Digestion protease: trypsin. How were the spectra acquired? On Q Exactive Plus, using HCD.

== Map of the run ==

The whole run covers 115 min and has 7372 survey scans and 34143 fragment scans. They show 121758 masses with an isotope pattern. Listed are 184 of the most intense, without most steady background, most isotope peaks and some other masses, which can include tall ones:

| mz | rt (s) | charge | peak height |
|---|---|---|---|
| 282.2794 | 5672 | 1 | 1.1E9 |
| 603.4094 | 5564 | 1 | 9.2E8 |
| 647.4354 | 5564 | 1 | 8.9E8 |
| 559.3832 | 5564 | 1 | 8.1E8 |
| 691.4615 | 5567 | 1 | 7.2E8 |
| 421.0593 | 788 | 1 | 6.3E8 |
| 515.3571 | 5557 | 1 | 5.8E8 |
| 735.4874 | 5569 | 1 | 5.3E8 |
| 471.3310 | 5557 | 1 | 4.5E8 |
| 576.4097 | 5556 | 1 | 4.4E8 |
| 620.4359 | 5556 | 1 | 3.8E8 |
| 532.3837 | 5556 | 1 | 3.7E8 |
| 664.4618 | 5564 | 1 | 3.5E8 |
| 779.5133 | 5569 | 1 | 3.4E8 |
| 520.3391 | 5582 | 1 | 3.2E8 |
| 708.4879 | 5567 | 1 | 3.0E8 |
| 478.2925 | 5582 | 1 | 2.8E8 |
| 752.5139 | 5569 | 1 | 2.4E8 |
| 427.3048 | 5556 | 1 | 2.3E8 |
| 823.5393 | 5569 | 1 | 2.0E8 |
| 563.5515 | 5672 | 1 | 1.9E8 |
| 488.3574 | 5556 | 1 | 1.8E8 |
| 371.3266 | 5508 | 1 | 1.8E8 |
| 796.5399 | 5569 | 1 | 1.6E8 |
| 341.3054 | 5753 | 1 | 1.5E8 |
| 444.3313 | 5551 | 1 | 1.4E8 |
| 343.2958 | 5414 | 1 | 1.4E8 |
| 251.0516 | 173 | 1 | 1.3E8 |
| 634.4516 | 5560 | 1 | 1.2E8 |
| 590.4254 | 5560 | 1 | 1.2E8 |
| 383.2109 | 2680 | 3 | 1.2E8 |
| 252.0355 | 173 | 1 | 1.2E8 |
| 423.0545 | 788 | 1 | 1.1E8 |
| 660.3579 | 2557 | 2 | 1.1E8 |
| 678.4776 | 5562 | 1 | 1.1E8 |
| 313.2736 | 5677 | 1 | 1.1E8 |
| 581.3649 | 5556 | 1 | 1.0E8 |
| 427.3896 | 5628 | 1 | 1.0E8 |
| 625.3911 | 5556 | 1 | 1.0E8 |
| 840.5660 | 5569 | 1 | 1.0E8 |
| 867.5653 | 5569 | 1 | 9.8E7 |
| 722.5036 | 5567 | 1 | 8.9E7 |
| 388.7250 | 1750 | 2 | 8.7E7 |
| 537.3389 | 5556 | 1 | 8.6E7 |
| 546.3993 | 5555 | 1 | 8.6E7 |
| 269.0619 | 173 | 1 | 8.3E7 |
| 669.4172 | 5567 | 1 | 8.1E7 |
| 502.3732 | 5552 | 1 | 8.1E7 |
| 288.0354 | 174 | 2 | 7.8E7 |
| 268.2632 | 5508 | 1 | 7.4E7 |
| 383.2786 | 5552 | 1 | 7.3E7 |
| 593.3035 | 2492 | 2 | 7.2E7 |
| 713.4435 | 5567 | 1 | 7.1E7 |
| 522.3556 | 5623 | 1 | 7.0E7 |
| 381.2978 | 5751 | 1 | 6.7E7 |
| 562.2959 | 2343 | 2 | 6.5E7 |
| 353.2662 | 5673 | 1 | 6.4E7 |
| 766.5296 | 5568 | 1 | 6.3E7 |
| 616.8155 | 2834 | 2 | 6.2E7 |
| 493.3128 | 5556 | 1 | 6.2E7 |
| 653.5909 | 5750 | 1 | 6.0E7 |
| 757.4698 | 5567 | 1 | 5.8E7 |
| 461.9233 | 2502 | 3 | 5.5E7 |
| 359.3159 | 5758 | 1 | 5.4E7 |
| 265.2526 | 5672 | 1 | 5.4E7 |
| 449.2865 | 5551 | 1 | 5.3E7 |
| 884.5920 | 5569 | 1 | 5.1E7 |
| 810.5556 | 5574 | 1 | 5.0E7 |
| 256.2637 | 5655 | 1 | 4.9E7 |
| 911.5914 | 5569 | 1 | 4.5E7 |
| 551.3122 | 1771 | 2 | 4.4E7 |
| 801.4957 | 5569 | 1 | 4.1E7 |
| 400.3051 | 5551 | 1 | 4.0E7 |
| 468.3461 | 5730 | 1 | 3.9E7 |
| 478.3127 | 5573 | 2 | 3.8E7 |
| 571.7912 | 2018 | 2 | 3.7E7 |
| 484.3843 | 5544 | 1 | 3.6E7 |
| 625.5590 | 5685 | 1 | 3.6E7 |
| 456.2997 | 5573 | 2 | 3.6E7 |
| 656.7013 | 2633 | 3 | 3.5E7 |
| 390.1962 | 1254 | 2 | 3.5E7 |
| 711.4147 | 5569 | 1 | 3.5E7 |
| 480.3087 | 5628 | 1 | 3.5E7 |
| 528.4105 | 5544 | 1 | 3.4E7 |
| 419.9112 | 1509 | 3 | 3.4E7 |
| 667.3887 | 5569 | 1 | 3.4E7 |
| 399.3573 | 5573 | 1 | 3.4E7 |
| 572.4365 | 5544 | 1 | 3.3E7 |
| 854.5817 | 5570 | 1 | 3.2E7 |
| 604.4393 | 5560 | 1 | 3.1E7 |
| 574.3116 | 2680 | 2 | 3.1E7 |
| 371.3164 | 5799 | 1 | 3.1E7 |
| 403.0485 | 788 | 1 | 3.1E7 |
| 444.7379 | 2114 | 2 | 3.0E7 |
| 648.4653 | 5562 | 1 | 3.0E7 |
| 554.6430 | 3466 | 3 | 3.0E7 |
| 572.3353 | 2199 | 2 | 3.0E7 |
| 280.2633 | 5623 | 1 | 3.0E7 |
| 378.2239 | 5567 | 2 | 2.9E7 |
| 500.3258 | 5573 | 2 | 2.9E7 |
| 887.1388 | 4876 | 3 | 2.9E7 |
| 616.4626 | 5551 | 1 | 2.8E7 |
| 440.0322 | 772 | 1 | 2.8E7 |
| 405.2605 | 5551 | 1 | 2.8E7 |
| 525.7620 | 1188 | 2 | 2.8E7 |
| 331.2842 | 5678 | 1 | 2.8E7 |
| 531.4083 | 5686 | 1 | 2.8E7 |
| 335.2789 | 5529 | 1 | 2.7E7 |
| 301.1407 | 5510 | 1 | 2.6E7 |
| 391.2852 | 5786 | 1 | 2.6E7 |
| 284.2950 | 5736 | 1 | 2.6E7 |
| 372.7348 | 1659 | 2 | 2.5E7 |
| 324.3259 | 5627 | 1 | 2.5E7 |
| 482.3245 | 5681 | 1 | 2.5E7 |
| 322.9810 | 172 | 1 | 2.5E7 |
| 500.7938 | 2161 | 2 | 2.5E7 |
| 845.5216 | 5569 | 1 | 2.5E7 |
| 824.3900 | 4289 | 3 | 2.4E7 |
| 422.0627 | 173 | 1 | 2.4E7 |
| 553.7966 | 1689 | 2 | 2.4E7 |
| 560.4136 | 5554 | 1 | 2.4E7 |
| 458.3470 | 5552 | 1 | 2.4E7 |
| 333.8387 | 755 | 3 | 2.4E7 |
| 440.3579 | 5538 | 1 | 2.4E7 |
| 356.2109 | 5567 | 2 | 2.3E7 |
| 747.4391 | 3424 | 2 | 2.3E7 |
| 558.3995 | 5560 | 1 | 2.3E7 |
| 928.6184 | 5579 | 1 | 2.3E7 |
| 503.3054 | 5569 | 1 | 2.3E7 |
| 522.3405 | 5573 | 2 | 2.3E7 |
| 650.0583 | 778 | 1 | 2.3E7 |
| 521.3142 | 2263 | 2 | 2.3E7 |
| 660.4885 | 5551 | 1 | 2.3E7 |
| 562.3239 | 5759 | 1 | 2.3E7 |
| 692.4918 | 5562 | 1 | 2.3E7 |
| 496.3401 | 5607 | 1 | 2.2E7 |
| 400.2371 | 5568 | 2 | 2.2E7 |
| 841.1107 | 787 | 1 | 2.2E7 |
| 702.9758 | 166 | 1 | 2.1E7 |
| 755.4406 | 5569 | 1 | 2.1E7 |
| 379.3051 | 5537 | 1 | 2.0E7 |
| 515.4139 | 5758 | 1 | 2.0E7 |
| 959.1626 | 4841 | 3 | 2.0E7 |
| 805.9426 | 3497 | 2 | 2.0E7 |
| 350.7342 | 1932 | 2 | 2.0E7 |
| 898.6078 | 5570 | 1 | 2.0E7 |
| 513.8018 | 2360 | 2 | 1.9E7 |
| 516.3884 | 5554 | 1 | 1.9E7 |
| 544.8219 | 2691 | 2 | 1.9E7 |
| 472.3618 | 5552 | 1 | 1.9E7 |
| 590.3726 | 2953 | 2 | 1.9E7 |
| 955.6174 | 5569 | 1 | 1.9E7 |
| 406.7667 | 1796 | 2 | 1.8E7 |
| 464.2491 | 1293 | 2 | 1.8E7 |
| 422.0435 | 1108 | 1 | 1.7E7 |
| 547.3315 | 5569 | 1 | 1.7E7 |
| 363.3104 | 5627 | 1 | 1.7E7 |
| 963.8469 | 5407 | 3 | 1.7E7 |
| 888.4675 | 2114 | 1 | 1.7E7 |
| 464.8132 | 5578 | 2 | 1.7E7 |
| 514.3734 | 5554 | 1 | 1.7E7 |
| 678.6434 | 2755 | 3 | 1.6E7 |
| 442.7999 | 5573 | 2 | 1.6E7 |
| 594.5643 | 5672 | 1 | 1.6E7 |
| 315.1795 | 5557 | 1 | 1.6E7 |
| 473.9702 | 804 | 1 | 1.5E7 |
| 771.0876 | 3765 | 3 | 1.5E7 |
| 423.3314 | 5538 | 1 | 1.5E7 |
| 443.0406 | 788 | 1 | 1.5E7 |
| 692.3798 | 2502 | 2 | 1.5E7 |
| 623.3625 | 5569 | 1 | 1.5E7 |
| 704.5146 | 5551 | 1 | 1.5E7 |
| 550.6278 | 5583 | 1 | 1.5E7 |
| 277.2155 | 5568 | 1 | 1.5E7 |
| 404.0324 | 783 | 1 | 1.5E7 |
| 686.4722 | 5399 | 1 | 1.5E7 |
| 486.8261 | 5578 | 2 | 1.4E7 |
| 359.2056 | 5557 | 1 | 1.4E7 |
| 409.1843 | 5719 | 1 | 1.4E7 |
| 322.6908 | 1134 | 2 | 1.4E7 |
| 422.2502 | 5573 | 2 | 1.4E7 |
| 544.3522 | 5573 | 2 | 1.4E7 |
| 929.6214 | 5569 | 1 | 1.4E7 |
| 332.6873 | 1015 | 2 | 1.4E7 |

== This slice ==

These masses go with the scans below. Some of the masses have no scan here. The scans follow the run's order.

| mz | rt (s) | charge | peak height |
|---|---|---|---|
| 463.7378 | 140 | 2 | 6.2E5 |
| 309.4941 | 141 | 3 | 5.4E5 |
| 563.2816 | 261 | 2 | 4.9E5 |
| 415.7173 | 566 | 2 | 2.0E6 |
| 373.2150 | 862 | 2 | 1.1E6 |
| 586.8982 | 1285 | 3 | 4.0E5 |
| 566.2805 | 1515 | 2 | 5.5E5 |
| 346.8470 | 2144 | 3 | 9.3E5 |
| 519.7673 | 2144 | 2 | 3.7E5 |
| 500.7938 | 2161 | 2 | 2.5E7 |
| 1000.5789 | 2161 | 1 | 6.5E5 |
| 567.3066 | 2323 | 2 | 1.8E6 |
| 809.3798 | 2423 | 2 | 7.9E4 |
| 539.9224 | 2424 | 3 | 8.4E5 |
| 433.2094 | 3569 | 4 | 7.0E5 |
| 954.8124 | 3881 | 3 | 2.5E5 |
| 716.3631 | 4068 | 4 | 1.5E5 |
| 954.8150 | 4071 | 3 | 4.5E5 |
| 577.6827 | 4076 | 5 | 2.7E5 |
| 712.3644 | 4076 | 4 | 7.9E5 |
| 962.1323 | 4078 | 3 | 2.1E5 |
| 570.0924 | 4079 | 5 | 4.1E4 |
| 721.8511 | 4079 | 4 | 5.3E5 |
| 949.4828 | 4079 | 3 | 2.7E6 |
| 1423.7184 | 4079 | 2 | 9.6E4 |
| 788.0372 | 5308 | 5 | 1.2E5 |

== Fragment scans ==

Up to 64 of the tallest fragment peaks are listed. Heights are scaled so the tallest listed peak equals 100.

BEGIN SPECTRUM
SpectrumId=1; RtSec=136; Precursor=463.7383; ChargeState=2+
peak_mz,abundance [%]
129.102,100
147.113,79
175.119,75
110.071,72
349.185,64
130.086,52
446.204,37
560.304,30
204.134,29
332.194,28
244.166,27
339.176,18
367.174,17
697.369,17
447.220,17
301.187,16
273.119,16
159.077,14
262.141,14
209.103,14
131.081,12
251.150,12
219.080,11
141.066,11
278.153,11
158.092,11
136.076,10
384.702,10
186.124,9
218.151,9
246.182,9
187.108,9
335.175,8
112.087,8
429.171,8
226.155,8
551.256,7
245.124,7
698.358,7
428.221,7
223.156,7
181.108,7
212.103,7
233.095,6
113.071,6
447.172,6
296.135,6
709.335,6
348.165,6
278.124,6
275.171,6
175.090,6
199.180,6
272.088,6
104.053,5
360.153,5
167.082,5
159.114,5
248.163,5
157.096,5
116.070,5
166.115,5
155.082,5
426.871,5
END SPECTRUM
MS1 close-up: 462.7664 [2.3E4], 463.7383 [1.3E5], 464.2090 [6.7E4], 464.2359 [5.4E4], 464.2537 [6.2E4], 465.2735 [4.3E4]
Match: ASAHLDGGAK
Confidence: high, 99%
Other possibilities: none found
What each peak is: immonium H at 110.071 | y1-H2O+ at 129.102 | y1-NH3+ at 130.086 | a2+ at 131.081 | b2-H2O+ at 141.066 | y1+ at 147.113 | b2+ at 159.077 | int AH-CO at 181.108 | int AH at 209.103 | b3-H2O+ at 212.103 | y2+ at 218.151 | int HL-CO at 223.156 | int HL at 251.150 | y3+ at 275.171 | int SAH-H2O at 278.124 | int SAH at 296.135 | y4+ at 332.194 | a4+ at 339.176 | y7++ at 349.185 | b4+ at 367.174 | y8++ at 384.702 | y9++ at 428.221 | y5+ at 447.220 | y6+ at 560.304 | y7+ at 697.369 | b8+ at 709.335

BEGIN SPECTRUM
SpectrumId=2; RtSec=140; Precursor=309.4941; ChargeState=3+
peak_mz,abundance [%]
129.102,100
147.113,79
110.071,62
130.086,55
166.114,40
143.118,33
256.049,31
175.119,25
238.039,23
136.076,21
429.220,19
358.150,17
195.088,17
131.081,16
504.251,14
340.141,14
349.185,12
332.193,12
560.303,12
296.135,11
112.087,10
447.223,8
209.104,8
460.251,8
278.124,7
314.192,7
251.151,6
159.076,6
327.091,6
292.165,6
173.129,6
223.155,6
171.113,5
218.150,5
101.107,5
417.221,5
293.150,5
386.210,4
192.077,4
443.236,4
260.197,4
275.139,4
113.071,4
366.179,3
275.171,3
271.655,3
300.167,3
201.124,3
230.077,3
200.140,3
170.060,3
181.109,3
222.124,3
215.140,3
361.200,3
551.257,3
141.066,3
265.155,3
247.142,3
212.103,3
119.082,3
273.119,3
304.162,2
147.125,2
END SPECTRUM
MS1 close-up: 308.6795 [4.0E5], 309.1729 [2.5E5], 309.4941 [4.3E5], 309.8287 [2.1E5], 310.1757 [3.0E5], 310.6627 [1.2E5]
Same neutral mass as scan 1, at another charge and at about the same time. Recurring here: scan 1's b2+, y1+, y2+, y3+, y4+, y5+, y6+ and y7++.
Match: ASAHLDGGAK
Confidence: high, 99%
Other possibilities: none found
What each peak is: immonium K at 101.107 | immonium H at 110.071 | y1-H2O+ at 129.102 | y1-NH3+ at 130.086 | a2+ at 131.081 | b2-H2O+ at 141.066 | y1+ at 147.113 | b2+ at 159.076 | y2-H2O+ at 200.140 | y2-NH3+ at 201.124 | b3-H2O+ at 212.103 | y2+ at 218.150 | int DGG at 230.077 | y3+ at 275.171 | int SAH-H2O at 278.124 | int SAH at 296.135 | y4+ at 332.193 | y7++ at 349.185 | int HLD at 366.179 | y5+ at 447.223 | y6+ at 560.303

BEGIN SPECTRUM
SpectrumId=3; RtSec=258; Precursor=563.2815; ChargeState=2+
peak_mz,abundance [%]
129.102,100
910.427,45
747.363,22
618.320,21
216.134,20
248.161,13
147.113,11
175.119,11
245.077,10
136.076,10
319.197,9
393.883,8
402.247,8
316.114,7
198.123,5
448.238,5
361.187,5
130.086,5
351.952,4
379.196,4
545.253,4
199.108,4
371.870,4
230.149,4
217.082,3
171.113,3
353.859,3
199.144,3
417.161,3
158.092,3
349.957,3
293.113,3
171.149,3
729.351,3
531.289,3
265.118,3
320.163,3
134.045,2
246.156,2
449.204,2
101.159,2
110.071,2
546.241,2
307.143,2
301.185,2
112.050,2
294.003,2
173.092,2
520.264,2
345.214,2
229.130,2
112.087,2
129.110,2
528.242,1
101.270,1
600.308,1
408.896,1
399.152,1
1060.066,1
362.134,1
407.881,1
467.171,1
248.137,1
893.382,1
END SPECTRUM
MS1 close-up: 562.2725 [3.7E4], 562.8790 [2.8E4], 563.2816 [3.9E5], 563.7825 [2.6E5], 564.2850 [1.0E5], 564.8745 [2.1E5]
Match: no peptide assigned

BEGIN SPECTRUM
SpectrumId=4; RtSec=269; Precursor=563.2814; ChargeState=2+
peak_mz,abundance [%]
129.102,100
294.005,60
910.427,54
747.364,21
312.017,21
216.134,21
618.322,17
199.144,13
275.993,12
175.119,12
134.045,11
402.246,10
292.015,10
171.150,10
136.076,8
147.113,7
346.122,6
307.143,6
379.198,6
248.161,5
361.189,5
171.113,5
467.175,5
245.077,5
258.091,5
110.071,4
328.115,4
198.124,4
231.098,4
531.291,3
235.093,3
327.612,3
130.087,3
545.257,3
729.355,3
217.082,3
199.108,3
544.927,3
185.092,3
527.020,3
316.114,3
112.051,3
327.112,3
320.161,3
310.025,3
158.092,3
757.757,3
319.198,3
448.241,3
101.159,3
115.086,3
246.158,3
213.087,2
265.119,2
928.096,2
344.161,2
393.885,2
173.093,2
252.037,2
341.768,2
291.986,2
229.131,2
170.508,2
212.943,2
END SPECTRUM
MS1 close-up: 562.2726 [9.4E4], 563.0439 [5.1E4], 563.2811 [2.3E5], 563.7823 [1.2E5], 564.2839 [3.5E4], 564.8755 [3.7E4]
Match: unidentified

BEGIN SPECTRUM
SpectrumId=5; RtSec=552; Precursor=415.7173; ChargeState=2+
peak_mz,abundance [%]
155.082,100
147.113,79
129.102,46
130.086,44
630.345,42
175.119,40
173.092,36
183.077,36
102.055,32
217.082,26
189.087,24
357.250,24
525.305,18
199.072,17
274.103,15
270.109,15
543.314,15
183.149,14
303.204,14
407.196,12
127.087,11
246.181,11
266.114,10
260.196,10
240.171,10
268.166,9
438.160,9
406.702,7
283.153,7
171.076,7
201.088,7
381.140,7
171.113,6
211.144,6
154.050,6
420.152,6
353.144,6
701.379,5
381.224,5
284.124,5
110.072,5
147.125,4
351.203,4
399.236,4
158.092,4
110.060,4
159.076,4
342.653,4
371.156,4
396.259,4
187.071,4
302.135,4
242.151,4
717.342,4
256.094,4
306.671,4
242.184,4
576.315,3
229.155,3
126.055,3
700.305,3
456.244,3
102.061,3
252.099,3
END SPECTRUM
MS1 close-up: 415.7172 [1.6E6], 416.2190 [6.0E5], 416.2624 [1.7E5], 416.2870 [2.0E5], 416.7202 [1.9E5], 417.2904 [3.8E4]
Match: EASEGPLK
Confidence: fairly high, 90%
Other possibilities: none found
What each peak is: a1+ at 102.055 | int GP-CO at 127.087 | y1-H2O+ at 129.102 | y1-NH3+ at 130.086 | y1+ at 147.113 | int GP at 155.082 | int AS at 159.076 | a2+ at 173.092 | b2-H2O+ at 183.077 | int PL-CO at 183.149 | int EG at 187.071 | int SE-CO at 189.087 | int SE-H2O at 199.072 | b2+ at 201.088 | int PL at 211.144 | int SE at 217.082 | int SEG-H2O at 256.094 | y2+ at 260.196 | int EGP-H2O at 266.114 | int GPL at 268.166 | b3-H2O+ at 270.109 | int SEG at 274.103 | int EGP at 284.124 | y6-H2O++ at 306.671 | y3+ at 357.250 | int SEGP at 371.156 | y4-H2O+ at 396.259 | y5-H2O+ at 525.305 | y5+ at 543.314 | y6+ at 630.345 | y7+ at 701.379

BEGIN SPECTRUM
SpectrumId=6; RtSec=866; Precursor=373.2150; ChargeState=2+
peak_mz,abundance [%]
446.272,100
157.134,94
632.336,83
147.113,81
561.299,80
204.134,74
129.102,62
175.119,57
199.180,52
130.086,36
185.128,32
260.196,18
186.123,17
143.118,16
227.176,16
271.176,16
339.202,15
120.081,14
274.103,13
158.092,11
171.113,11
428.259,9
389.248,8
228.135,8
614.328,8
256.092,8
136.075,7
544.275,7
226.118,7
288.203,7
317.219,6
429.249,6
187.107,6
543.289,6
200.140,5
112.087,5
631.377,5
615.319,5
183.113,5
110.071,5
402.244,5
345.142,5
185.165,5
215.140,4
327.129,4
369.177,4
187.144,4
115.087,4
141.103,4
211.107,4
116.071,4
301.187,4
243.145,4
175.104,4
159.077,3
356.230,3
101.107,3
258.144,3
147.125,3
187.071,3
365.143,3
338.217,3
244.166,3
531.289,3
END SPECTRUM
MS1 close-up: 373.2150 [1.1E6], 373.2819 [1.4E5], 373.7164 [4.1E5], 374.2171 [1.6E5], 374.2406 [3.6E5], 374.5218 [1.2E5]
Match: unassigned

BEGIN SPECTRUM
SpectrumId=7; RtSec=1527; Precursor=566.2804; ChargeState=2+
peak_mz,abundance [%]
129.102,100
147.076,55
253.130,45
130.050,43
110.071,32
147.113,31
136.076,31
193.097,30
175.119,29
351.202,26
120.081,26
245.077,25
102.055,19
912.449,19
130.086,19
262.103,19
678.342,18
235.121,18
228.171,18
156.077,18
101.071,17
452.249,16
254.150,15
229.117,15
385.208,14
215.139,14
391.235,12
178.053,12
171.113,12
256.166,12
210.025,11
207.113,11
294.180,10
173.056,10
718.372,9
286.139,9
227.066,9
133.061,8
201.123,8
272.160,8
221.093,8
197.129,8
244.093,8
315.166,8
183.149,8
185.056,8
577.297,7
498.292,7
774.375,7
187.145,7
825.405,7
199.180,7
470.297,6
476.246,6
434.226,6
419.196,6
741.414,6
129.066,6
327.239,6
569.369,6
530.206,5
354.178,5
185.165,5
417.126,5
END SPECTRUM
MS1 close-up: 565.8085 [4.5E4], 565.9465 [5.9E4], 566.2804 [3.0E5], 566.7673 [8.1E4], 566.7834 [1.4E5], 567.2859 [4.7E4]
Match: none found

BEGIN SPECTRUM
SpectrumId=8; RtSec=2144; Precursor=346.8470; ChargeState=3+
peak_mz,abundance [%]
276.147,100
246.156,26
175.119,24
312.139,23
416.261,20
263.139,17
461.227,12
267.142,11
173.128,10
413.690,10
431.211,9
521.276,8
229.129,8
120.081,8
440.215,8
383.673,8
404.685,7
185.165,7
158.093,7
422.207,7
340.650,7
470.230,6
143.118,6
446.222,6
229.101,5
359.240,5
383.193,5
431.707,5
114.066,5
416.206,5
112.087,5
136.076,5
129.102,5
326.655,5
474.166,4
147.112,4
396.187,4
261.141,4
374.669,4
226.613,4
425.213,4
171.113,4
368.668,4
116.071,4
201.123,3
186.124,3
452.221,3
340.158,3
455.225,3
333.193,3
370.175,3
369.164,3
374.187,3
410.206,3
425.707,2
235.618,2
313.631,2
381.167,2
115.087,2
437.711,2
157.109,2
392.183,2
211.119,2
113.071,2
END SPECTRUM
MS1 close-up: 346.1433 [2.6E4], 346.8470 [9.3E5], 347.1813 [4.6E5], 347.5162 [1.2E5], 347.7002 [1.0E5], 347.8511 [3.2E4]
Match: VLSIGDGIAR with a calcium ion in place of two protons (+37.947 Da) (unlocalised)
Confidence: fairly high, 90%
Other possibilities: none found
What each peak is: immonium R-NH3 at 112.087 | y1-H2O+ at 157.109 | y1-NH3+ at 158.093 | y1+ at 175.119 | a2+ at 185.165 | y2-NH3+ at 229.129 | y2+ at 246.156 | y6++ at 313.631 | y3+ at 359.240 | y7++ at 370.175 | y8-H2O++ at 404.685 | y8++ at 413.690 | y4+ at 416.261 | y9-H2O++ at 461.227 | y9++ at 470.230

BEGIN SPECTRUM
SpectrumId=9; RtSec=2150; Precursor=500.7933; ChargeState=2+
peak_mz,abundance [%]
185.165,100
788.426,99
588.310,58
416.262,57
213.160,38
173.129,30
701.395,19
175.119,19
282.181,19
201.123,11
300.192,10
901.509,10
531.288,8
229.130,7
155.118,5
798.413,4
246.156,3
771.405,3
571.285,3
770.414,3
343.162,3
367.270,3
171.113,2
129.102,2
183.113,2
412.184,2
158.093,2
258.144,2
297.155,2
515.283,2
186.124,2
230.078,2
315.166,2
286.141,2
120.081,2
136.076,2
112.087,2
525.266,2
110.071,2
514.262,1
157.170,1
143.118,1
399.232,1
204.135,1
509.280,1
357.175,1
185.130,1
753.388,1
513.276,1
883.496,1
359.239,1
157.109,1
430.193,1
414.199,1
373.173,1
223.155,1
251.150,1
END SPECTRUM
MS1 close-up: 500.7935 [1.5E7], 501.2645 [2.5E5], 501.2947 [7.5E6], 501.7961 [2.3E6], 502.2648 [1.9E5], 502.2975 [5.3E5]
Relative to scan 8, this peptide measures about 37.95 Da lighter. The peaks in common include scan 8's y1+, y2+, y3+ and y4+.
Match: VLSIGDGIAR
Confidence: high, 99%
Other possibilities: none found
What each peak is: immonium R-NH3 at 112.087 | int IG-CO at 143.118 | y1-H2O+ at 157.109 | y1-NH3+ at 158.093 | int IG at 171.113 | int LS-CO at 173.129 | y1+ at 175.119 | int LS-H2O at 183.113 | int IA at 185.130 | a2+ at 185.165 | int LS at 201.123 | b2+ at 213.160 | y2-NH3+ at 229.130 | int GDG at 230.078 | y2+ at 246.156 | int SIG at 258.144 | b3-H2O+ at 282.181 | int IGD at 286.141 | b3+ at 300.192 | int IGDG at 343.162 | int DGIA at 357.175 | y3+ at 359.239 | int SIGD at 373.173 | y4-NH3+ at 399.232 | y4+ at 416.262 | y5-H2O+ at 513.276 | y5-NH3+ at 514.262 | y5+ at 531.288 | y6-NH3+ at 571.285 | y6+ at 588.310 | y7+ at 701.395 | y8-H2O+ at 770.414 | y8-NH3+ at 771.405 | y8+ at 788.426 | y9-H2O+ at 883.496 | y9+ at 901.509

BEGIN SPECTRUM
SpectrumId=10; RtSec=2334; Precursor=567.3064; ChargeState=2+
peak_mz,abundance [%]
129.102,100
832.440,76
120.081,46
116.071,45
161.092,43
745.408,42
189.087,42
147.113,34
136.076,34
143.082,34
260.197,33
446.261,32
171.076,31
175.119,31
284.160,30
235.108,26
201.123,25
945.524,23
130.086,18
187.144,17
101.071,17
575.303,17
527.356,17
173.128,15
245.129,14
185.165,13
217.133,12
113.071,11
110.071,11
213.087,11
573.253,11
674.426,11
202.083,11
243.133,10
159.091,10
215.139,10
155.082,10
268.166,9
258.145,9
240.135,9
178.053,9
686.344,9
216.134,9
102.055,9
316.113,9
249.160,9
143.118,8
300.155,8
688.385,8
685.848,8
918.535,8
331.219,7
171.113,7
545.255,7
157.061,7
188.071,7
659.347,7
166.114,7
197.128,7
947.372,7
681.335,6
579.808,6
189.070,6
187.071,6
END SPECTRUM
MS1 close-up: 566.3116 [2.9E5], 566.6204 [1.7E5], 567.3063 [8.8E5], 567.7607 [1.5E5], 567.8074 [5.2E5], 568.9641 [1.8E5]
Match: TISENLTDLK
Confidence: medium, 80%
Other possibilities: none found
What each peak is: immonium E at 102.055 | y1-H2O+ at 129.102 | y1-NH3+ at 130.086 | y1+ at 147.113 | a2+ at 187.144 | b2-H2O+ at 197.128 | b2+ at 215.139 | y2+ at 260.197 | b3-H2O+ at 284.160 | b5+ at 545.255 | y7+ at 832.440

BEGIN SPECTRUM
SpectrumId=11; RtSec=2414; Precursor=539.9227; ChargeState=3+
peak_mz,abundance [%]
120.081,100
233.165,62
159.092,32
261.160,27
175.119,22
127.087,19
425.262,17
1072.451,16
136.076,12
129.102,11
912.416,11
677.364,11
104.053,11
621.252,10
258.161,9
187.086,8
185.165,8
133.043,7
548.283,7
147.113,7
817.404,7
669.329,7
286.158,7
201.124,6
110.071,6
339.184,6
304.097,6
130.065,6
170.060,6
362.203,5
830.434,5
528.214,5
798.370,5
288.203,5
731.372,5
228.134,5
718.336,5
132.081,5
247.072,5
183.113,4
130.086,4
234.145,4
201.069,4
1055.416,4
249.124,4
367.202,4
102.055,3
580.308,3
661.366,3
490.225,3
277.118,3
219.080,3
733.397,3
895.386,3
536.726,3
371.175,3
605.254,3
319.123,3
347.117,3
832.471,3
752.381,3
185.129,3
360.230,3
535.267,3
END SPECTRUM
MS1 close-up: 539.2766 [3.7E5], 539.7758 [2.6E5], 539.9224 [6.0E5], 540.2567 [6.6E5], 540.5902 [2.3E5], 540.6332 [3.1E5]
Match: FLVWC[+57.0215]NEEDHLR
Confidence: fairly high, 85%
Other possibilities: FLVWC[+57.0215]NEEDHIR (very low, 15%)
I/L variants: identical fragment masses.
What each peak is (top candidate): immonium E at 102.055 | immonium H at 110.071 | immonium F at 120.081 | immonium C(cam) at 133.043 | immonium W at 159.092 | y1+ at 175.119 | a2+ at 233.165 | b2+ at 261.160 | y2+ at 288.203 | int WC[+57.0215]-CO at 319.123 | int WC[+57.0215] at 347.117 | b3+ at 360.230 | y3+ at 425.262 | y8-NH3++ at 528.214 | y8++ at 536.726 | y9-NH3++ at 621.252 | y5+ at 669.329 | y6+ at 798.370 | y7-NH3+ at 895.386 | y7+ at 912.416 | y8-NH3+ at 1055.416 | y8+ at 1072.451

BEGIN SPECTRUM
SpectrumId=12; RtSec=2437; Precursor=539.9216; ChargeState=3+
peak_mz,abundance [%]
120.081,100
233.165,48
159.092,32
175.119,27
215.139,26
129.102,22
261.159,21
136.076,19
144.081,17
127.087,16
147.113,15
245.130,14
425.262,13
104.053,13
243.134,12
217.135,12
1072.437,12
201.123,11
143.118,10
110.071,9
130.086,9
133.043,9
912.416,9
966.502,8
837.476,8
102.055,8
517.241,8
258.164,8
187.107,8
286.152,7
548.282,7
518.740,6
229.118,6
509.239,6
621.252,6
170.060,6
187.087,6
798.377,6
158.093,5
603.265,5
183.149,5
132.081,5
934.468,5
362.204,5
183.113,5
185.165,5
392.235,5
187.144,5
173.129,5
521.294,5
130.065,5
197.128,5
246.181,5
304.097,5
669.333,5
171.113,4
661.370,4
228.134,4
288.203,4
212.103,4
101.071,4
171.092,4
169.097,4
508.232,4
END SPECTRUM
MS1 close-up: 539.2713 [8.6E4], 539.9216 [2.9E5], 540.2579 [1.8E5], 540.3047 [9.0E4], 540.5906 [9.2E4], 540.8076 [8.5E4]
Same precursor as scan 11 and at about the same time. Recurring here: scan 11's b2+, y1+, y2+, y3+, y5+, y6+, y7+ and y8+.
Match: FLVWC[+57.0215]NEEDHLR
Confidence: fairly high, 85%
Other possibilities: FLVWC[+57.0215]NEEDHIR (very low, 15%)
I/L variants: identical fragment masses.
What each peak is (top candidate): immonium E at 102.055 | immonium H at 110.071 | immonium F at 120.081 | immonium C(cam) at 133.043 | y1-NH3+ at 158.093 | immonium W at 159.092 | y1+ at 175.119 | a2+ at 233.165 | b2+ at 261.159 | y2+ at 288.203 | y3+ at 425.262 | y9-NH3++ at 621.252 | y5+ at 669.333 | y6+ at 798.377 | y7+ at 912.416 | y8+ at 1072.437

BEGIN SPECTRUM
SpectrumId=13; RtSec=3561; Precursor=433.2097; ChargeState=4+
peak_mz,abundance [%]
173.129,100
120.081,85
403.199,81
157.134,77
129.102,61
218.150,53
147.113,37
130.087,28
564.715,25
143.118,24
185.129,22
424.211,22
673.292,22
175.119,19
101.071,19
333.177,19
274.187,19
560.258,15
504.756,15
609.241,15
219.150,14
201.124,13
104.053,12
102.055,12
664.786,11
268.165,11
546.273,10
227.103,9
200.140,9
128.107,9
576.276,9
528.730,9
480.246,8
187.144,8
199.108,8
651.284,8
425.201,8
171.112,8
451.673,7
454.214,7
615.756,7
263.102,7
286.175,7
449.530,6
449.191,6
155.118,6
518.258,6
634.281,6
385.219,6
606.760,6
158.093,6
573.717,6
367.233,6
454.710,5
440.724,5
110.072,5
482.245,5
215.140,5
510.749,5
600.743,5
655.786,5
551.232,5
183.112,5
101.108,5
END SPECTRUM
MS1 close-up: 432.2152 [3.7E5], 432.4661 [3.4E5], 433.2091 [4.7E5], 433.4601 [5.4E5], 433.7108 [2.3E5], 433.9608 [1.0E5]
Match: no peptide assigned

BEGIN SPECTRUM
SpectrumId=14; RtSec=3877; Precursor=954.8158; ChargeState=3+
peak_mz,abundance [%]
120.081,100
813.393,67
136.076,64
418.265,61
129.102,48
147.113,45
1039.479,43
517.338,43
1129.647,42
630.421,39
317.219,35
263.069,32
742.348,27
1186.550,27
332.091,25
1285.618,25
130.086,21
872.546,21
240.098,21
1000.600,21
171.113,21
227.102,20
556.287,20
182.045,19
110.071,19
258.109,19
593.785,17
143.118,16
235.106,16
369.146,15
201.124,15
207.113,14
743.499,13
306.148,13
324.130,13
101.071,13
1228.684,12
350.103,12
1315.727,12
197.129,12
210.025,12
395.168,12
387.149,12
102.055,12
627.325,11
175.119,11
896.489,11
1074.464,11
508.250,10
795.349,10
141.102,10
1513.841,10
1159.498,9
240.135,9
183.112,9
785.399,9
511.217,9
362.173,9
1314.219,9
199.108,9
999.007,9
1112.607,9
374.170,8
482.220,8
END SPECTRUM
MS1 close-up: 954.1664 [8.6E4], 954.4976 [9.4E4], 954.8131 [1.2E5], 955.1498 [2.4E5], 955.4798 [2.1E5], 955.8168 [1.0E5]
Match: YAAIHADAPEFVDM[+15.9949]SVEQEILVTGIK
Confidence: high, 99%
Other possibilities: none found
What each peak is: immonium Q at 101.071 | immonium E at 102.055 | immonium H at 110.071 | immonium F at 120.081 | y1-H2O+ at 129.102 | y1-NH3+ at 130.086 | immonium Y at 136.076 | int GI-CO at 143.118 | y1+ at 147.113 | int GI at 171.113 | int PE-CO at 199.108 | y4-NH3++ at 201.124 | a2+ at 207.113 | int PE at 227.102 | b2+ at 235.106 | int EQ-H2O at 240.098 | int EQ at 258.109 | int DM[+15.9949] at 263.069 | b3+ at 306.148 | y3+ at 317.219 | int HAD at 324.130 | int DM[+15.9949]S-H2O at 332.091 | int DM[+15.9949]S at 350.103 | int FVD at 362.173 | int PEF at 374.170 | int EQE at 387.149 | int HADA at 395.168 | y4+ at 418.265 | y5+ at 517.338 | b5+ at 556.287 | b11++ at 593.785 | b6+ at 627.325 | y6+ at 630.421 | b7+ at 742.348 | y7+ at 743.499 | a8+ at 785.399 | b8+ at 813.393 | y8+ at 872.546 | y9+ at 1000.600 | b10+ at 1039.479 | y10-NH3+ at 1112.607 | y10+ at 1129.647 | b11+ at 1186.550 | b12+ at 1285.618 | y12+ at 1315.727

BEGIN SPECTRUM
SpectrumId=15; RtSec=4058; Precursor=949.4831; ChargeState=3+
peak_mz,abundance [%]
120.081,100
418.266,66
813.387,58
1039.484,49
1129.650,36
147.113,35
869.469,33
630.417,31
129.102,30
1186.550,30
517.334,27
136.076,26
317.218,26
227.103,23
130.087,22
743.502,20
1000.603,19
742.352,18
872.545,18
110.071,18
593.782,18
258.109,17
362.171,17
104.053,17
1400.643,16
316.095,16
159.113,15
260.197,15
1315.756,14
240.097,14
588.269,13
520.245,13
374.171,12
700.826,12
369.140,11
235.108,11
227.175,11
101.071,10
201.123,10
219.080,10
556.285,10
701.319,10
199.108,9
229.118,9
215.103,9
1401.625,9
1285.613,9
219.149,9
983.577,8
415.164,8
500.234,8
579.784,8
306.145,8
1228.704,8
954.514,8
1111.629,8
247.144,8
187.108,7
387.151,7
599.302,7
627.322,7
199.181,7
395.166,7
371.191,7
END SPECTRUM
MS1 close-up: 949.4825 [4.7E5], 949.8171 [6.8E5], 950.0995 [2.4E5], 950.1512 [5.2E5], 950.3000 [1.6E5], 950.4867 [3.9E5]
Relative to scan 14, this peptide measures about 16.00 Da lighter. The peaks in common include that scan's y4+, y5+, y6+, y7+, y8+, y9+, y10+ and y12+.
Match: YAAIHADAPEFVDMSVEQEILVTGIK
Confidence: high, 99%
Other possibilities: none found
What each peak is: immonium Q at 101.071 | immonium M at 104.053 | immonium H at 110.071 | immonium F at 120.081 | y1-H2O+ at 129.102 | y1-NH3+ at 130.087 | immonium Y at 136.076 | y1+ at 147.113 | y3++ at 159.113 | int SV at 187.108 | int PE-CO at 199.108 | int IL-CO at 199.181 | y4-NH3++ at 201.123 | int VD at 215.103 | int MS at 219.080 | int FV-CO at 219.149 | int PE at 227.103 | int IL at 227.175 | int VE at 229.118 | b2+ at 235.108 | int EQ-H2O at 240.097 | int FV at 247.144 | int EQ at 258.109 | y2+ at 260.197 | b3+ at 306.145 | y3+ at 317.218 | int FVD at 362.171 | int EQE-H2O at 369.140 | int QEI at 371.191 | int PEF at 374.171 | int EQE at 387.151 | int HADA at 395.166 | y4+ at 418.266 | int EQEI at 500.234 | y5+ at 517.334 | b10++ at 520.245 | b5+ at 556.285 | int PEFVD at 588.269 | b11++ at 593.782 | b6+ at 627.322 | y6+ at 630.417 | b13++ at 700.826 | b7+ at 742.352 | y7+ at 743.502 | b8+ at 813.387 | y8+ at 872.545 | y9-NH3+ at 983.577 | y9+ at 1000.603 | b10+ at 1039.484 | y10-H2O+ at 1111.629 | y10+ at 1129.650 | b11+ at 1186.550 | y11+ at 1228.704 | b12+ at 1285.613 | y12+ at 1315.756 | b13+ at 1400.643

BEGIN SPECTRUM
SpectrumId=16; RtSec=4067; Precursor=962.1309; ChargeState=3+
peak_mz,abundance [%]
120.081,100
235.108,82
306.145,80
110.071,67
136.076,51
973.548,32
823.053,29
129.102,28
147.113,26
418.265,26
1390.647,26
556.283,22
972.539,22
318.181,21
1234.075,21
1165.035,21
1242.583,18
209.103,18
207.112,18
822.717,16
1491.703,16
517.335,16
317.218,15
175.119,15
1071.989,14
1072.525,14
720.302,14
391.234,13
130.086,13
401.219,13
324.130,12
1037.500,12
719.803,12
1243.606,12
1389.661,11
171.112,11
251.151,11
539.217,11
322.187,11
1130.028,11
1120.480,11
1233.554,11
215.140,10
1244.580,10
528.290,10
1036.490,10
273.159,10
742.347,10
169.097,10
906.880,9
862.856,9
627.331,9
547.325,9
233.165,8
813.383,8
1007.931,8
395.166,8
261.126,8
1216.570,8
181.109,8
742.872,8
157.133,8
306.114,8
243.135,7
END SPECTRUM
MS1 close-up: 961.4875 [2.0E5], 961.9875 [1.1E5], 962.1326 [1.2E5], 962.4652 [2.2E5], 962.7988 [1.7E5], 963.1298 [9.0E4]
Match: YAAIHADAPEFVDMSVEQEILVTGIK plus a calcium ion in place of two protons (+37.947 Da), site not determined
Confidence: low, 40%
Other possibilities: none found
What each peak is: immonium H at 110.071 | immonium F at 120.081 | y1-H2O+ at 129.102 | y1-NH3+ at 130.086 | immonium Y at 136.076 | y1+ at 147.113 | int AP at 169.097 | int GI at 171.112 | int HA-CO at 181.109 | a2+ at 207.112 | int HA at 209.103 | int EI-CO at 215.140 | b2+ at 235.108 | int EI at 243.135 | int IH at 251.151 | b3+ at 306.145 | y3+ at 317.218 | int AIH at 322.187 | int HAD at 324.130 | int HADA at 395.166 | b4-H2O+ at 401.219 | y4+ at 418.265 | y5+ at 517.335 | a5+ at 528.290 | b10++ at 539.217 | b5+ at 556.283 | b6+ at 627.331 | b13++ at 719.803 | b13++ isotope at 720.302 | b7+ at 742.347 | b8+ at 813.383 | y18++ at 1036.490 | y21++ at 1165.035 | b22++ at 1234.075

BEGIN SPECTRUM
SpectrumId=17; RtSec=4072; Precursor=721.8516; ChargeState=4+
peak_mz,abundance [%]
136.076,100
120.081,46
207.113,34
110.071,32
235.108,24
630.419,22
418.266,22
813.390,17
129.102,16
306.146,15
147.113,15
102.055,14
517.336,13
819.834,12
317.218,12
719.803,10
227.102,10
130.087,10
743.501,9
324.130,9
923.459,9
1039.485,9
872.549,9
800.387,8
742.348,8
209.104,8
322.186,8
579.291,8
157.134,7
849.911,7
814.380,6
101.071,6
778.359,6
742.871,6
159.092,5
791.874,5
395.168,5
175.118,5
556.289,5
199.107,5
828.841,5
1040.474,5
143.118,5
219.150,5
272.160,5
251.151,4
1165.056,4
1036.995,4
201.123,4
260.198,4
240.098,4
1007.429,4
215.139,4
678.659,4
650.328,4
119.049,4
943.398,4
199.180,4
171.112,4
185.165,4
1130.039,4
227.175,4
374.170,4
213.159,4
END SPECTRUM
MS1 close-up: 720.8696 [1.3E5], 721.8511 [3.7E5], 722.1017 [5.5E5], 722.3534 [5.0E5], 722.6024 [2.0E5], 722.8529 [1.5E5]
Relative to scan 15, this peptide measures about 37.95 Da heavier. Recurring here: that scan's y1+, y2+, y3+, y4+, y5+, y6+, y7+ and y8+. Moved by the same mass, divided by the ion's charge: that scan's b13++ to 719.803.
Match: YAAIHADAPEFVDMSVEQEILVTGIK with a calcium ion in place of two protons (+37.947 Da) (unlocalised)
Confidence: fairly high, 90%
Other possibilities: none found
What each peak is: immonium Q at 101.071 | immonium E at 102.055 | immonium H at 110.071 | immonium F at 120.081 | y1-H2O+ at 129.102 | y1-NH3+ at 130.087 | immonium Y at 136.076 | int GI-CO at 143.118 | y1+ at 147.113 | int GI at 171.112 | int LV-CO at 185.165 | int PE-CO at 199.107 | int IL-CO at 199.180 | y4-NH3++ at 201.123 | a2+ at 207.113 | int HA at 209.104 | int LV at 213.159 | int PE at 227.102 | int IL at 227.175 | b2+ at 235.108 | int IH at 251.151 | y2+ at 260.198 | int TGI at 272.160 | b3+ at 306.146 | y3+ at 317.218 | int AIH at 322.186 | int HAD at 324.130 | int PEF at 374.170 | int HADA at 395.168 | y4+ at 418.266 | y5+ at 517.336 | b5+ at 556.289 | y6+ at 630.419 | b13++ at 719.803 | b7+ at 742.348 | y7+ at 743.501 | y14-NH3++ at 791.874 | y14++ at 800.387 | b8+ at 813.390 | b15-H2O++ at 819.834 | b15++ at 828.841 | y15++ at 849.911 | y8+ at 872.549 | y16++ at 923.459 | b10+ at 1039.485 | y21++ at 1165.056

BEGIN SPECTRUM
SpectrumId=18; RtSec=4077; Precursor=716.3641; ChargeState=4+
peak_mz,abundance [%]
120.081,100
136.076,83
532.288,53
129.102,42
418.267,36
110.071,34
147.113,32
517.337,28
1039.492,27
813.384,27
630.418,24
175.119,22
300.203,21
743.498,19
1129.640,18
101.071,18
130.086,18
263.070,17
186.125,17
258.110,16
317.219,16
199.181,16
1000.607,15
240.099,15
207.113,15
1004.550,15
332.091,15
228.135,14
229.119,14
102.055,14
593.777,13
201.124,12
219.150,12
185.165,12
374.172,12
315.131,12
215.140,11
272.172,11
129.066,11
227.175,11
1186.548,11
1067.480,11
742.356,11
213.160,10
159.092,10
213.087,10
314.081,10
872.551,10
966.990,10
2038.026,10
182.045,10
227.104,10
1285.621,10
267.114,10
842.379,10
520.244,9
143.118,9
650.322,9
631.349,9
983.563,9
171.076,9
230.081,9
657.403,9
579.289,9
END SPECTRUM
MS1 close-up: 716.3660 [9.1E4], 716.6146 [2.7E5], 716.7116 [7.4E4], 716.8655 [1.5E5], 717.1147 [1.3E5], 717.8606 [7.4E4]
Same neutral mass as scan 14, in a different charge state, but 3 min later. The peaks in common include that scan's y3+, y4+, y5+, y6+, y7+, y8+, y9+ and y10+.
Match: YAAIHADAPEFVDM[+15.9949]SVEQEILVTGIK
Confidence: high, 99%
Other possibilities: none found
What each peak is: immonium Q at 101.071 | immonium E at 102.055 | immonium H at 110.071 | immonium F at 120.081 | y1-H2O+ at 129.102 | y1-NH3+ at 130.086 | immonium Y at 136.076 | y1+ at 147.113 | int LV-CO at 185.165 | int IL-CO at 199.181 | y4-NH3++ at 201.124 | a2+ at 207.113 | int LV at 213.160 | int PE at 227.104 | int IL at 227.175 | int VE at 229.119 | int EQ-H2O at 240.099 | int EQ at 258.110 | int DM[+15.9949] at 263.070 | y3+ at 317.219 | int PEF at 374.172 | y4+ at 418.267 | y5+ at 517.337 | b10++ at 520.244 | b11++ at 593.777 | y6+ at 630.418 | b7+ at 742.356 | y7+ at 743.498 | b8+ at 813.384 | y8+ at 872.551 | y9-NH3+ at 983.563 | y9+ at 1000.607 | b10+ at 1039.492 | y10+ at 1129.640 | b11+ at 1186.548 | b12+ at 1285.621

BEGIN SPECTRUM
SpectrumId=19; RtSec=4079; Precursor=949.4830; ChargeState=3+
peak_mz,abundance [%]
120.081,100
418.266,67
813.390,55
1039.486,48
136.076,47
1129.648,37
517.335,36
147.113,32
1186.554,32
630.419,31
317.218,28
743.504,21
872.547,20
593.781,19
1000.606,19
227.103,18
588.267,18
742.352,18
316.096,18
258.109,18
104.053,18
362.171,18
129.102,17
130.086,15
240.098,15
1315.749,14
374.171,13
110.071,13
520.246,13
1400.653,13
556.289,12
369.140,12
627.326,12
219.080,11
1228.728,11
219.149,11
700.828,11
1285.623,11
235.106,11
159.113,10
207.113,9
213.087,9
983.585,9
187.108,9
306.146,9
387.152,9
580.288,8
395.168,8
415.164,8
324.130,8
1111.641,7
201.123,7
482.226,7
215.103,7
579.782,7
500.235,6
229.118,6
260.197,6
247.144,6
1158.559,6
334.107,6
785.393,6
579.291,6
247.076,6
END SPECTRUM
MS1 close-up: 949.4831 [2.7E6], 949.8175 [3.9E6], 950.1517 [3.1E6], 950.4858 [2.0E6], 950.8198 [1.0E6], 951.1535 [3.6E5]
The same precursor as scan 15 and at about the same time. Shared peaks include that scan's y4+, y5+, y6+, y7+, y8+, y9+, y10+ and y12+.
Match: YAAIHADAPEFVDMSVEQEILVTGIK
Confidence: high, 99%
Other possibilities: none found
What each peak is: immonium M at 104.053 | immonium H at 110.071 | immonium F at 120.081 | y1-H2O+ at 129.102 | y1-NH3+ at 130.086 | immonium Y at 136.076 | y1+ at 147.113 | y3++ at 159.113 | int SV at 187.108 | y4-NH3++ at 201.123 | a2+ at 207.113 | int VD at 215.103 | int MS at 219.080 | int FV-CO at 219.149 | int PE at 227.103 | int VE at 229.118 | b2+ at 235.106 | int EQ-H2O at 240.098 | int DM at 247.076 | int FV at 247.144 | int EQ at 258.109 | y2+ at 260.197 | b3+ at 306.146 | int DMS-H2O at 316.096 | y3+ at 317.218 | int HAD at 324.130 | int DMS at 334.107 | int FVD at 362.171 | int EQE-H2O at 369.140 | int PEF at 374.171 | int EQE at 387.152 | int HADA at 395.168 | y4+ at 418.266 | int EQEI at 500.235 | y5+ at 517.335 | b10++ at 520.246 | b5+ at 556.289 | int PEFVD at 588.267 | b11++ at 593.781 | b6+ at 627.326 | y6+ at 630.419 | b13++ at 700.828 | b7+ at 742.352 | y7+ at 743.504 | a8+ at 785.393 | b8+ at 813.390 | y8+ at 872.547 | y9-NH3+ at 983.585 | y9+ at 1000.606 | b10+ at 1039.486 | y10-H2O+ at 1111.641 | y10+ at 1129.648 | a11+ at 1158.559 | b11+ at 1186.554 | b12+ at 1285.623 | y12+ at 1315.749 | b13+ at 1400.653

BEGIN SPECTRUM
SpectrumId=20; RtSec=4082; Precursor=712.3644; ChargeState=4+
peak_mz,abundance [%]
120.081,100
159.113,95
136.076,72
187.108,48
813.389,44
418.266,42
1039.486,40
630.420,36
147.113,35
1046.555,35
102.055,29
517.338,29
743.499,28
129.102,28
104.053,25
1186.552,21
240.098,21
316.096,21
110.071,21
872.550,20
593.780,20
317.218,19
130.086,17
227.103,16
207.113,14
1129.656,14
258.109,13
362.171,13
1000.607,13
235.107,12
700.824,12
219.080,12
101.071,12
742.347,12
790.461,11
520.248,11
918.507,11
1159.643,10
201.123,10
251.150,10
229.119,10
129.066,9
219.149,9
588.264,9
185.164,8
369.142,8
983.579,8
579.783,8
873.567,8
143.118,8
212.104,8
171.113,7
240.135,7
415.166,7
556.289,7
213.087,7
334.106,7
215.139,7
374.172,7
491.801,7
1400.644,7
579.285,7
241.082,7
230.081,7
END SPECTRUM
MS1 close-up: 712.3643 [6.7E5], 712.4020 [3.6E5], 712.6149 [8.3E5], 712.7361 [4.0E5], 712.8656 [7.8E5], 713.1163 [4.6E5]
The same neutral mass as scan 15, at another charge and at about the same time. The peaks in common include scan 15's y3++, y4+, y5+, y6+, y7+, y8+, y9+ and y10+.
Match: YAAIHADAPEFVDMSVEQEILVTGIK
Confidence: high, 99%
Other possibilities: none found
What each peak is: immonium Q at 101.071 | immonium E at 102.055 | immonium M at 104.053 | immonium H at 110.071 | immonium F at 120.081 | y1-H2O+ at 129.102 | y1-NH3+ at 130.086 | immonium Y at 136.076 | int GI-CO at 143.118 | y1+ at 147.113 | y3++ at 159.113 | int GI at 171.113 | int SV at 187.108 | y4-NH3++ at 201.123 | a2+ at 207.113 | int MS at 219.080 | int PE at 227.103 | int VE at 229.119 | b2+ at 235.107 | int EQ-H2O at 240.098 | int IH at 251.150 | int EQ at 258.109 | int DMS-H2O at 316.096 | y3+ at 317.218 | int DMS at 334.106 | int FVD at 362.171 | int PEF at 374.172 | y4+ at 418.266 | y9-H2O++ at 491.801 | y5+ at 517.338 | b10++ at 520.248 | b5+ at 556.289 | int PEFVD at 588.264 | b11++ at 593.780 | y6+ at 630.420 | b13++ at 700.824 | b7+ at 742.347 | y7+ at 743.499 | b8+ at 813.389 | y8+ at 872.550 | y9-NH3+ at 983.579 | y9+ at 1000.607 | b10+ at 1039.486 | y10+ at 1129.656 | b11+ at 1186.552 | b13+ at 1400.644

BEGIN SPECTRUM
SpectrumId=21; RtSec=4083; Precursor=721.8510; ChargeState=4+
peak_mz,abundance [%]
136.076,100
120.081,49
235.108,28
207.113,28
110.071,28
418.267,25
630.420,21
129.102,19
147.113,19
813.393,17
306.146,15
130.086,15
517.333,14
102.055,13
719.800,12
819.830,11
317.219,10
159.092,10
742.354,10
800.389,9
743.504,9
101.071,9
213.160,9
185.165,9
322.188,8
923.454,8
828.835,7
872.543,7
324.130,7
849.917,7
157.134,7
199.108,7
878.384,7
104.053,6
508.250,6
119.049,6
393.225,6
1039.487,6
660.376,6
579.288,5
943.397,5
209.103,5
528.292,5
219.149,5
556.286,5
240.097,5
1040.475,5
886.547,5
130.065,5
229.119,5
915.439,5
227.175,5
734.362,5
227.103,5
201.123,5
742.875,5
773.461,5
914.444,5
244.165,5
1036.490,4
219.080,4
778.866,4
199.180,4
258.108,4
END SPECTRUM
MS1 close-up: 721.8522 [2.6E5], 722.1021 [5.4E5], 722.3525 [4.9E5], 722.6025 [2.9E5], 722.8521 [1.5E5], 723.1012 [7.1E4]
Same precursor as scan 17 and at about the same time. Recurring here: scan 17's y4+, y5+, y6+, y7+, y8+, y14++, y15++ and y16++.
Match: YAAIHADAPEFVDMSVEQEILVTGIK plus a calcium ion in place of two protons (+37.947 Da), site not determined
Confidence: fairly high, 90%
Other possibilities: none found
What each peak is: immonium Q at 101.071 | immonium E at 102.055 | immonium M at 104.053 | immonium H at 110.071 | immonium F at 120.081 | y1-H2O+ at 129.102 | y1-NH3+ at 130.086 | immonium Y at 136.076 | y1+ at 147.113 | int LV-CO at 185.165 | int PE-CO at 199.108 | int IL-CO at 199.180 | y4-NH3++ at 201.123 | a2+ at 207.113 | int HA at 209.103 | int LV at 213.160 | int MS at 219.080 | int PE at 227.103 | int IL at 227.175 | int VE at 229.119 | b2+ at 235.108 | int EQ-H2O at 240.097 | int EQ at 258.108 | b3+ at 306.146 | y3+ at 317.219 | int AIH at 322.188 | int HAD at 324.130 | int AAIH at 393.225 | y4+ at 418.267 | y5+ at 517.333 | a5+ at 528.292 | b5+ at 556.286 | y6+ at 630.420 | b13++ at 719.800 | b7+ at 742.354 | y7+ at 743.504 | y14++ at 800.389 | b8+ at 813.393 | b15-H2O++ at 819.830 | b15++ at 828.835 | y15++ at 849.917 | y8+ at 872.543 | b16++ at 878.384 | y16-H2O++ at 914.444 | y16++ at 923.454 | y18++ at 1036.490 | b10+ at 1039.487

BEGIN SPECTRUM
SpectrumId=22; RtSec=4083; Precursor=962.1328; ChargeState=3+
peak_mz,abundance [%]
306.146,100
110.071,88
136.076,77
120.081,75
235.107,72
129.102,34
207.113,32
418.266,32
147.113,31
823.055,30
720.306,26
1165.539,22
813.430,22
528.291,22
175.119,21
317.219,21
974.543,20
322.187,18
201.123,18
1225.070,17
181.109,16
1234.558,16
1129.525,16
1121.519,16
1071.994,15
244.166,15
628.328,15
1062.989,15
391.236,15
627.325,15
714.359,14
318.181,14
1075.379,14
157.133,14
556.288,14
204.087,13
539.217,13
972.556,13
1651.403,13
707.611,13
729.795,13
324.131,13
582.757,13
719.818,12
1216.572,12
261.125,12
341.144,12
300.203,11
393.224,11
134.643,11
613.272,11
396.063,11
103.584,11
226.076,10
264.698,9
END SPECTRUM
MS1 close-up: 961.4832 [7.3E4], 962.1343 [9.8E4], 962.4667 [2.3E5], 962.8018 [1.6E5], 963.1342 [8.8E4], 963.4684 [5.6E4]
Match: YAAIHADAPEFVDMSVEQEILVTGIK with a potassium ion in place of a proton (+37.956 Da) (unlocalised)
Confidence: low, 40%
Other possibilities: none found
What each peak is: immonium H at 110.071 | immonium F at 120.081 | y1-H2O+ at 129.102 | immonium Y at 136.076 | y1+ at 147.113 | y4-NH3++ at 201.123 | a2+ at 207.113 | b2+ at 235.107 | b3+ at 306.146 | y3+ at 317.219 | int AIH at 322.187 | int AAIH at 393.224 | y4+ at 418.266 | a5+ at 528.291 | b10++ at 539.217 | b5+ at 556.288 | b6+ at 627.325 | y20++ at 1129.525 | b22-H2O++ at 1225.070

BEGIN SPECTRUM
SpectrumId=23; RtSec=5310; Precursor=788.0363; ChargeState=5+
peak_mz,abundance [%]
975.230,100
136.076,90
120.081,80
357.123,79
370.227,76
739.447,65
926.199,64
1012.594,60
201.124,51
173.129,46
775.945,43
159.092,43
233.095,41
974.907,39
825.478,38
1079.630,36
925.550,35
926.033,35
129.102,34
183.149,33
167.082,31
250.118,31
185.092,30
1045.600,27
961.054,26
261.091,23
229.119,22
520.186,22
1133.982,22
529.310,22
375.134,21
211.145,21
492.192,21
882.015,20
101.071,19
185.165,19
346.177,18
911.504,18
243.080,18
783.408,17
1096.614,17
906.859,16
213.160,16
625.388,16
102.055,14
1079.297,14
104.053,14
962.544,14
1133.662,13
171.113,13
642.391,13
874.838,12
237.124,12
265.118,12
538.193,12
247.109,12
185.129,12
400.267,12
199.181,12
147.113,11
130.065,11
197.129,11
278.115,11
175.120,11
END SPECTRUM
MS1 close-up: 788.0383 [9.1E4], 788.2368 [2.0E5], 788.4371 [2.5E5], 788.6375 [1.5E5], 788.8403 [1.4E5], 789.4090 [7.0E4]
Match: EMNYYTVLFGVSRALGVLASLVWDRALGLPIERPK as its M+2 isotope
Confidence: fairly high, 90%
Other possibilities: none found
What each peak is: a1+ at 102.055 | immonium M at 104.053 | immonium F at 120.081 | y1-H2O+ at 129.102 | immonium Y at 136.076 | y1+ at 147.113 | immonium W at 159.092 | int LG at 171.113 | int TV-CO at 173.129 | int LP-CO at 183.149 | int AL at 185.129 | int VL-CO at 185.165 | int TV at 201.124 | int LP at 211.145 | int VL at 213.160 | a2+ at 233.095 | int YT-CO at 237.124 | b2-H2O+ at 243.080 | int YT-H2O at 247.109 | int NY-CO at 250.118 | b2+ at 261.091 | int YT at 265.118 | int NY at 278.115 | b3-H2O+ at 357.123 | y6++ at 370.227 | b3+ at 375.134 | y3+ at 400.267 | b4-H2O+ at 520.186 | y4+ at 529.310 | b4+ at 538.193 | y11++ at 625.388 | y5+ at 642.391 | y6+ at 739.447 | y13++ at 775.945 | y14++ at 825.478 | y15++ at 882.015 | y17++ at 961.054

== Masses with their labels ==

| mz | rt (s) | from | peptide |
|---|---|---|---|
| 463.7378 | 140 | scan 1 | ASAHLDGGAK |
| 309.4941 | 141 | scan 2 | ASAHLDGGAK |
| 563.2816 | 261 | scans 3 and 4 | unknown |
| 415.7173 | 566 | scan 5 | EASEGPLK |
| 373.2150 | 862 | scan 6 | unknown |
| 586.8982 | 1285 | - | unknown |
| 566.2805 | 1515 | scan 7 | unknown |
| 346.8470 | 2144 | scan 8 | VLSIGDGIAR with a calcium ion in place of two protons (+37.947 Da) (unlocalised) |
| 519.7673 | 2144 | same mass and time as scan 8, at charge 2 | VLSIGDGIAR, carrying a calcium ion in place of two protons (+37.947 Da) at an undetermined site |
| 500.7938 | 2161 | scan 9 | VLSIGDGIAR |
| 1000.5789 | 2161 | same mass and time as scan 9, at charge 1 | VLSIGDGIAR |
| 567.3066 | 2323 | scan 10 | TISENLTDLK (uncertain) |
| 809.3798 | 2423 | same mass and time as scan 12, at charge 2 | FLVWC[+57.0215]NEEDHLR |
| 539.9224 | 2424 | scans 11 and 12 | FLVWC[+57.0215]NEEDHLR |
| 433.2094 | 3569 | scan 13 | unknown |
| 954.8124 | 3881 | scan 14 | YAAIHADAPEFVDM[+15.9949]SVEQEILVTGIK |
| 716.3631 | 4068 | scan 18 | YAAIHADAPEFVDM[+15.9949]SVEQEILVTGIK |
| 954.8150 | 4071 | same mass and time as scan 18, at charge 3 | YAAIHADAPEFVDM[+15.9949]SVEQEILVTGIK |
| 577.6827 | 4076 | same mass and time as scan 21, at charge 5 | YAAIHADAPEFVDMSVEQEILVTGIK + a calcium ion in place of two protons (+37.947 Da) (site open) |
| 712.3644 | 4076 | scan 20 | YAAIHADAPEFVDMSVEQEILVTGIK |
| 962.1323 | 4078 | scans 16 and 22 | YAAIHADAPEFVDMSVEQEILVTGIK plus a calcium ion in place of two protons (+37.947 Da), site not determined (only a guess) |
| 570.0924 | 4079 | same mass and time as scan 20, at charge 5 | YAAIHADAPEFVDMSVEQEILVTGIK |
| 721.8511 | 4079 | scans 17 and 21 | YAAIHADAPEFVDMSVEQEILVTGIK with a calcium ion in place of two protons (+37.947 Da); the site is not settled |
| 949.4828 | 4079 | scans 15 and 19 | YAAIHADAPEFVDMSVEQEILVTGIK |
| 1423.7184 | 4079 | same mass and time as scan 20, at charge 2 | YAAIHADAPEFVDMSVEQEILVTGIK |
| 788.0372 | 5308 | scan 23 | EMNYYTVLFGVSRALGVLASLVWDRALGLPIERPK as its M+2 isotope |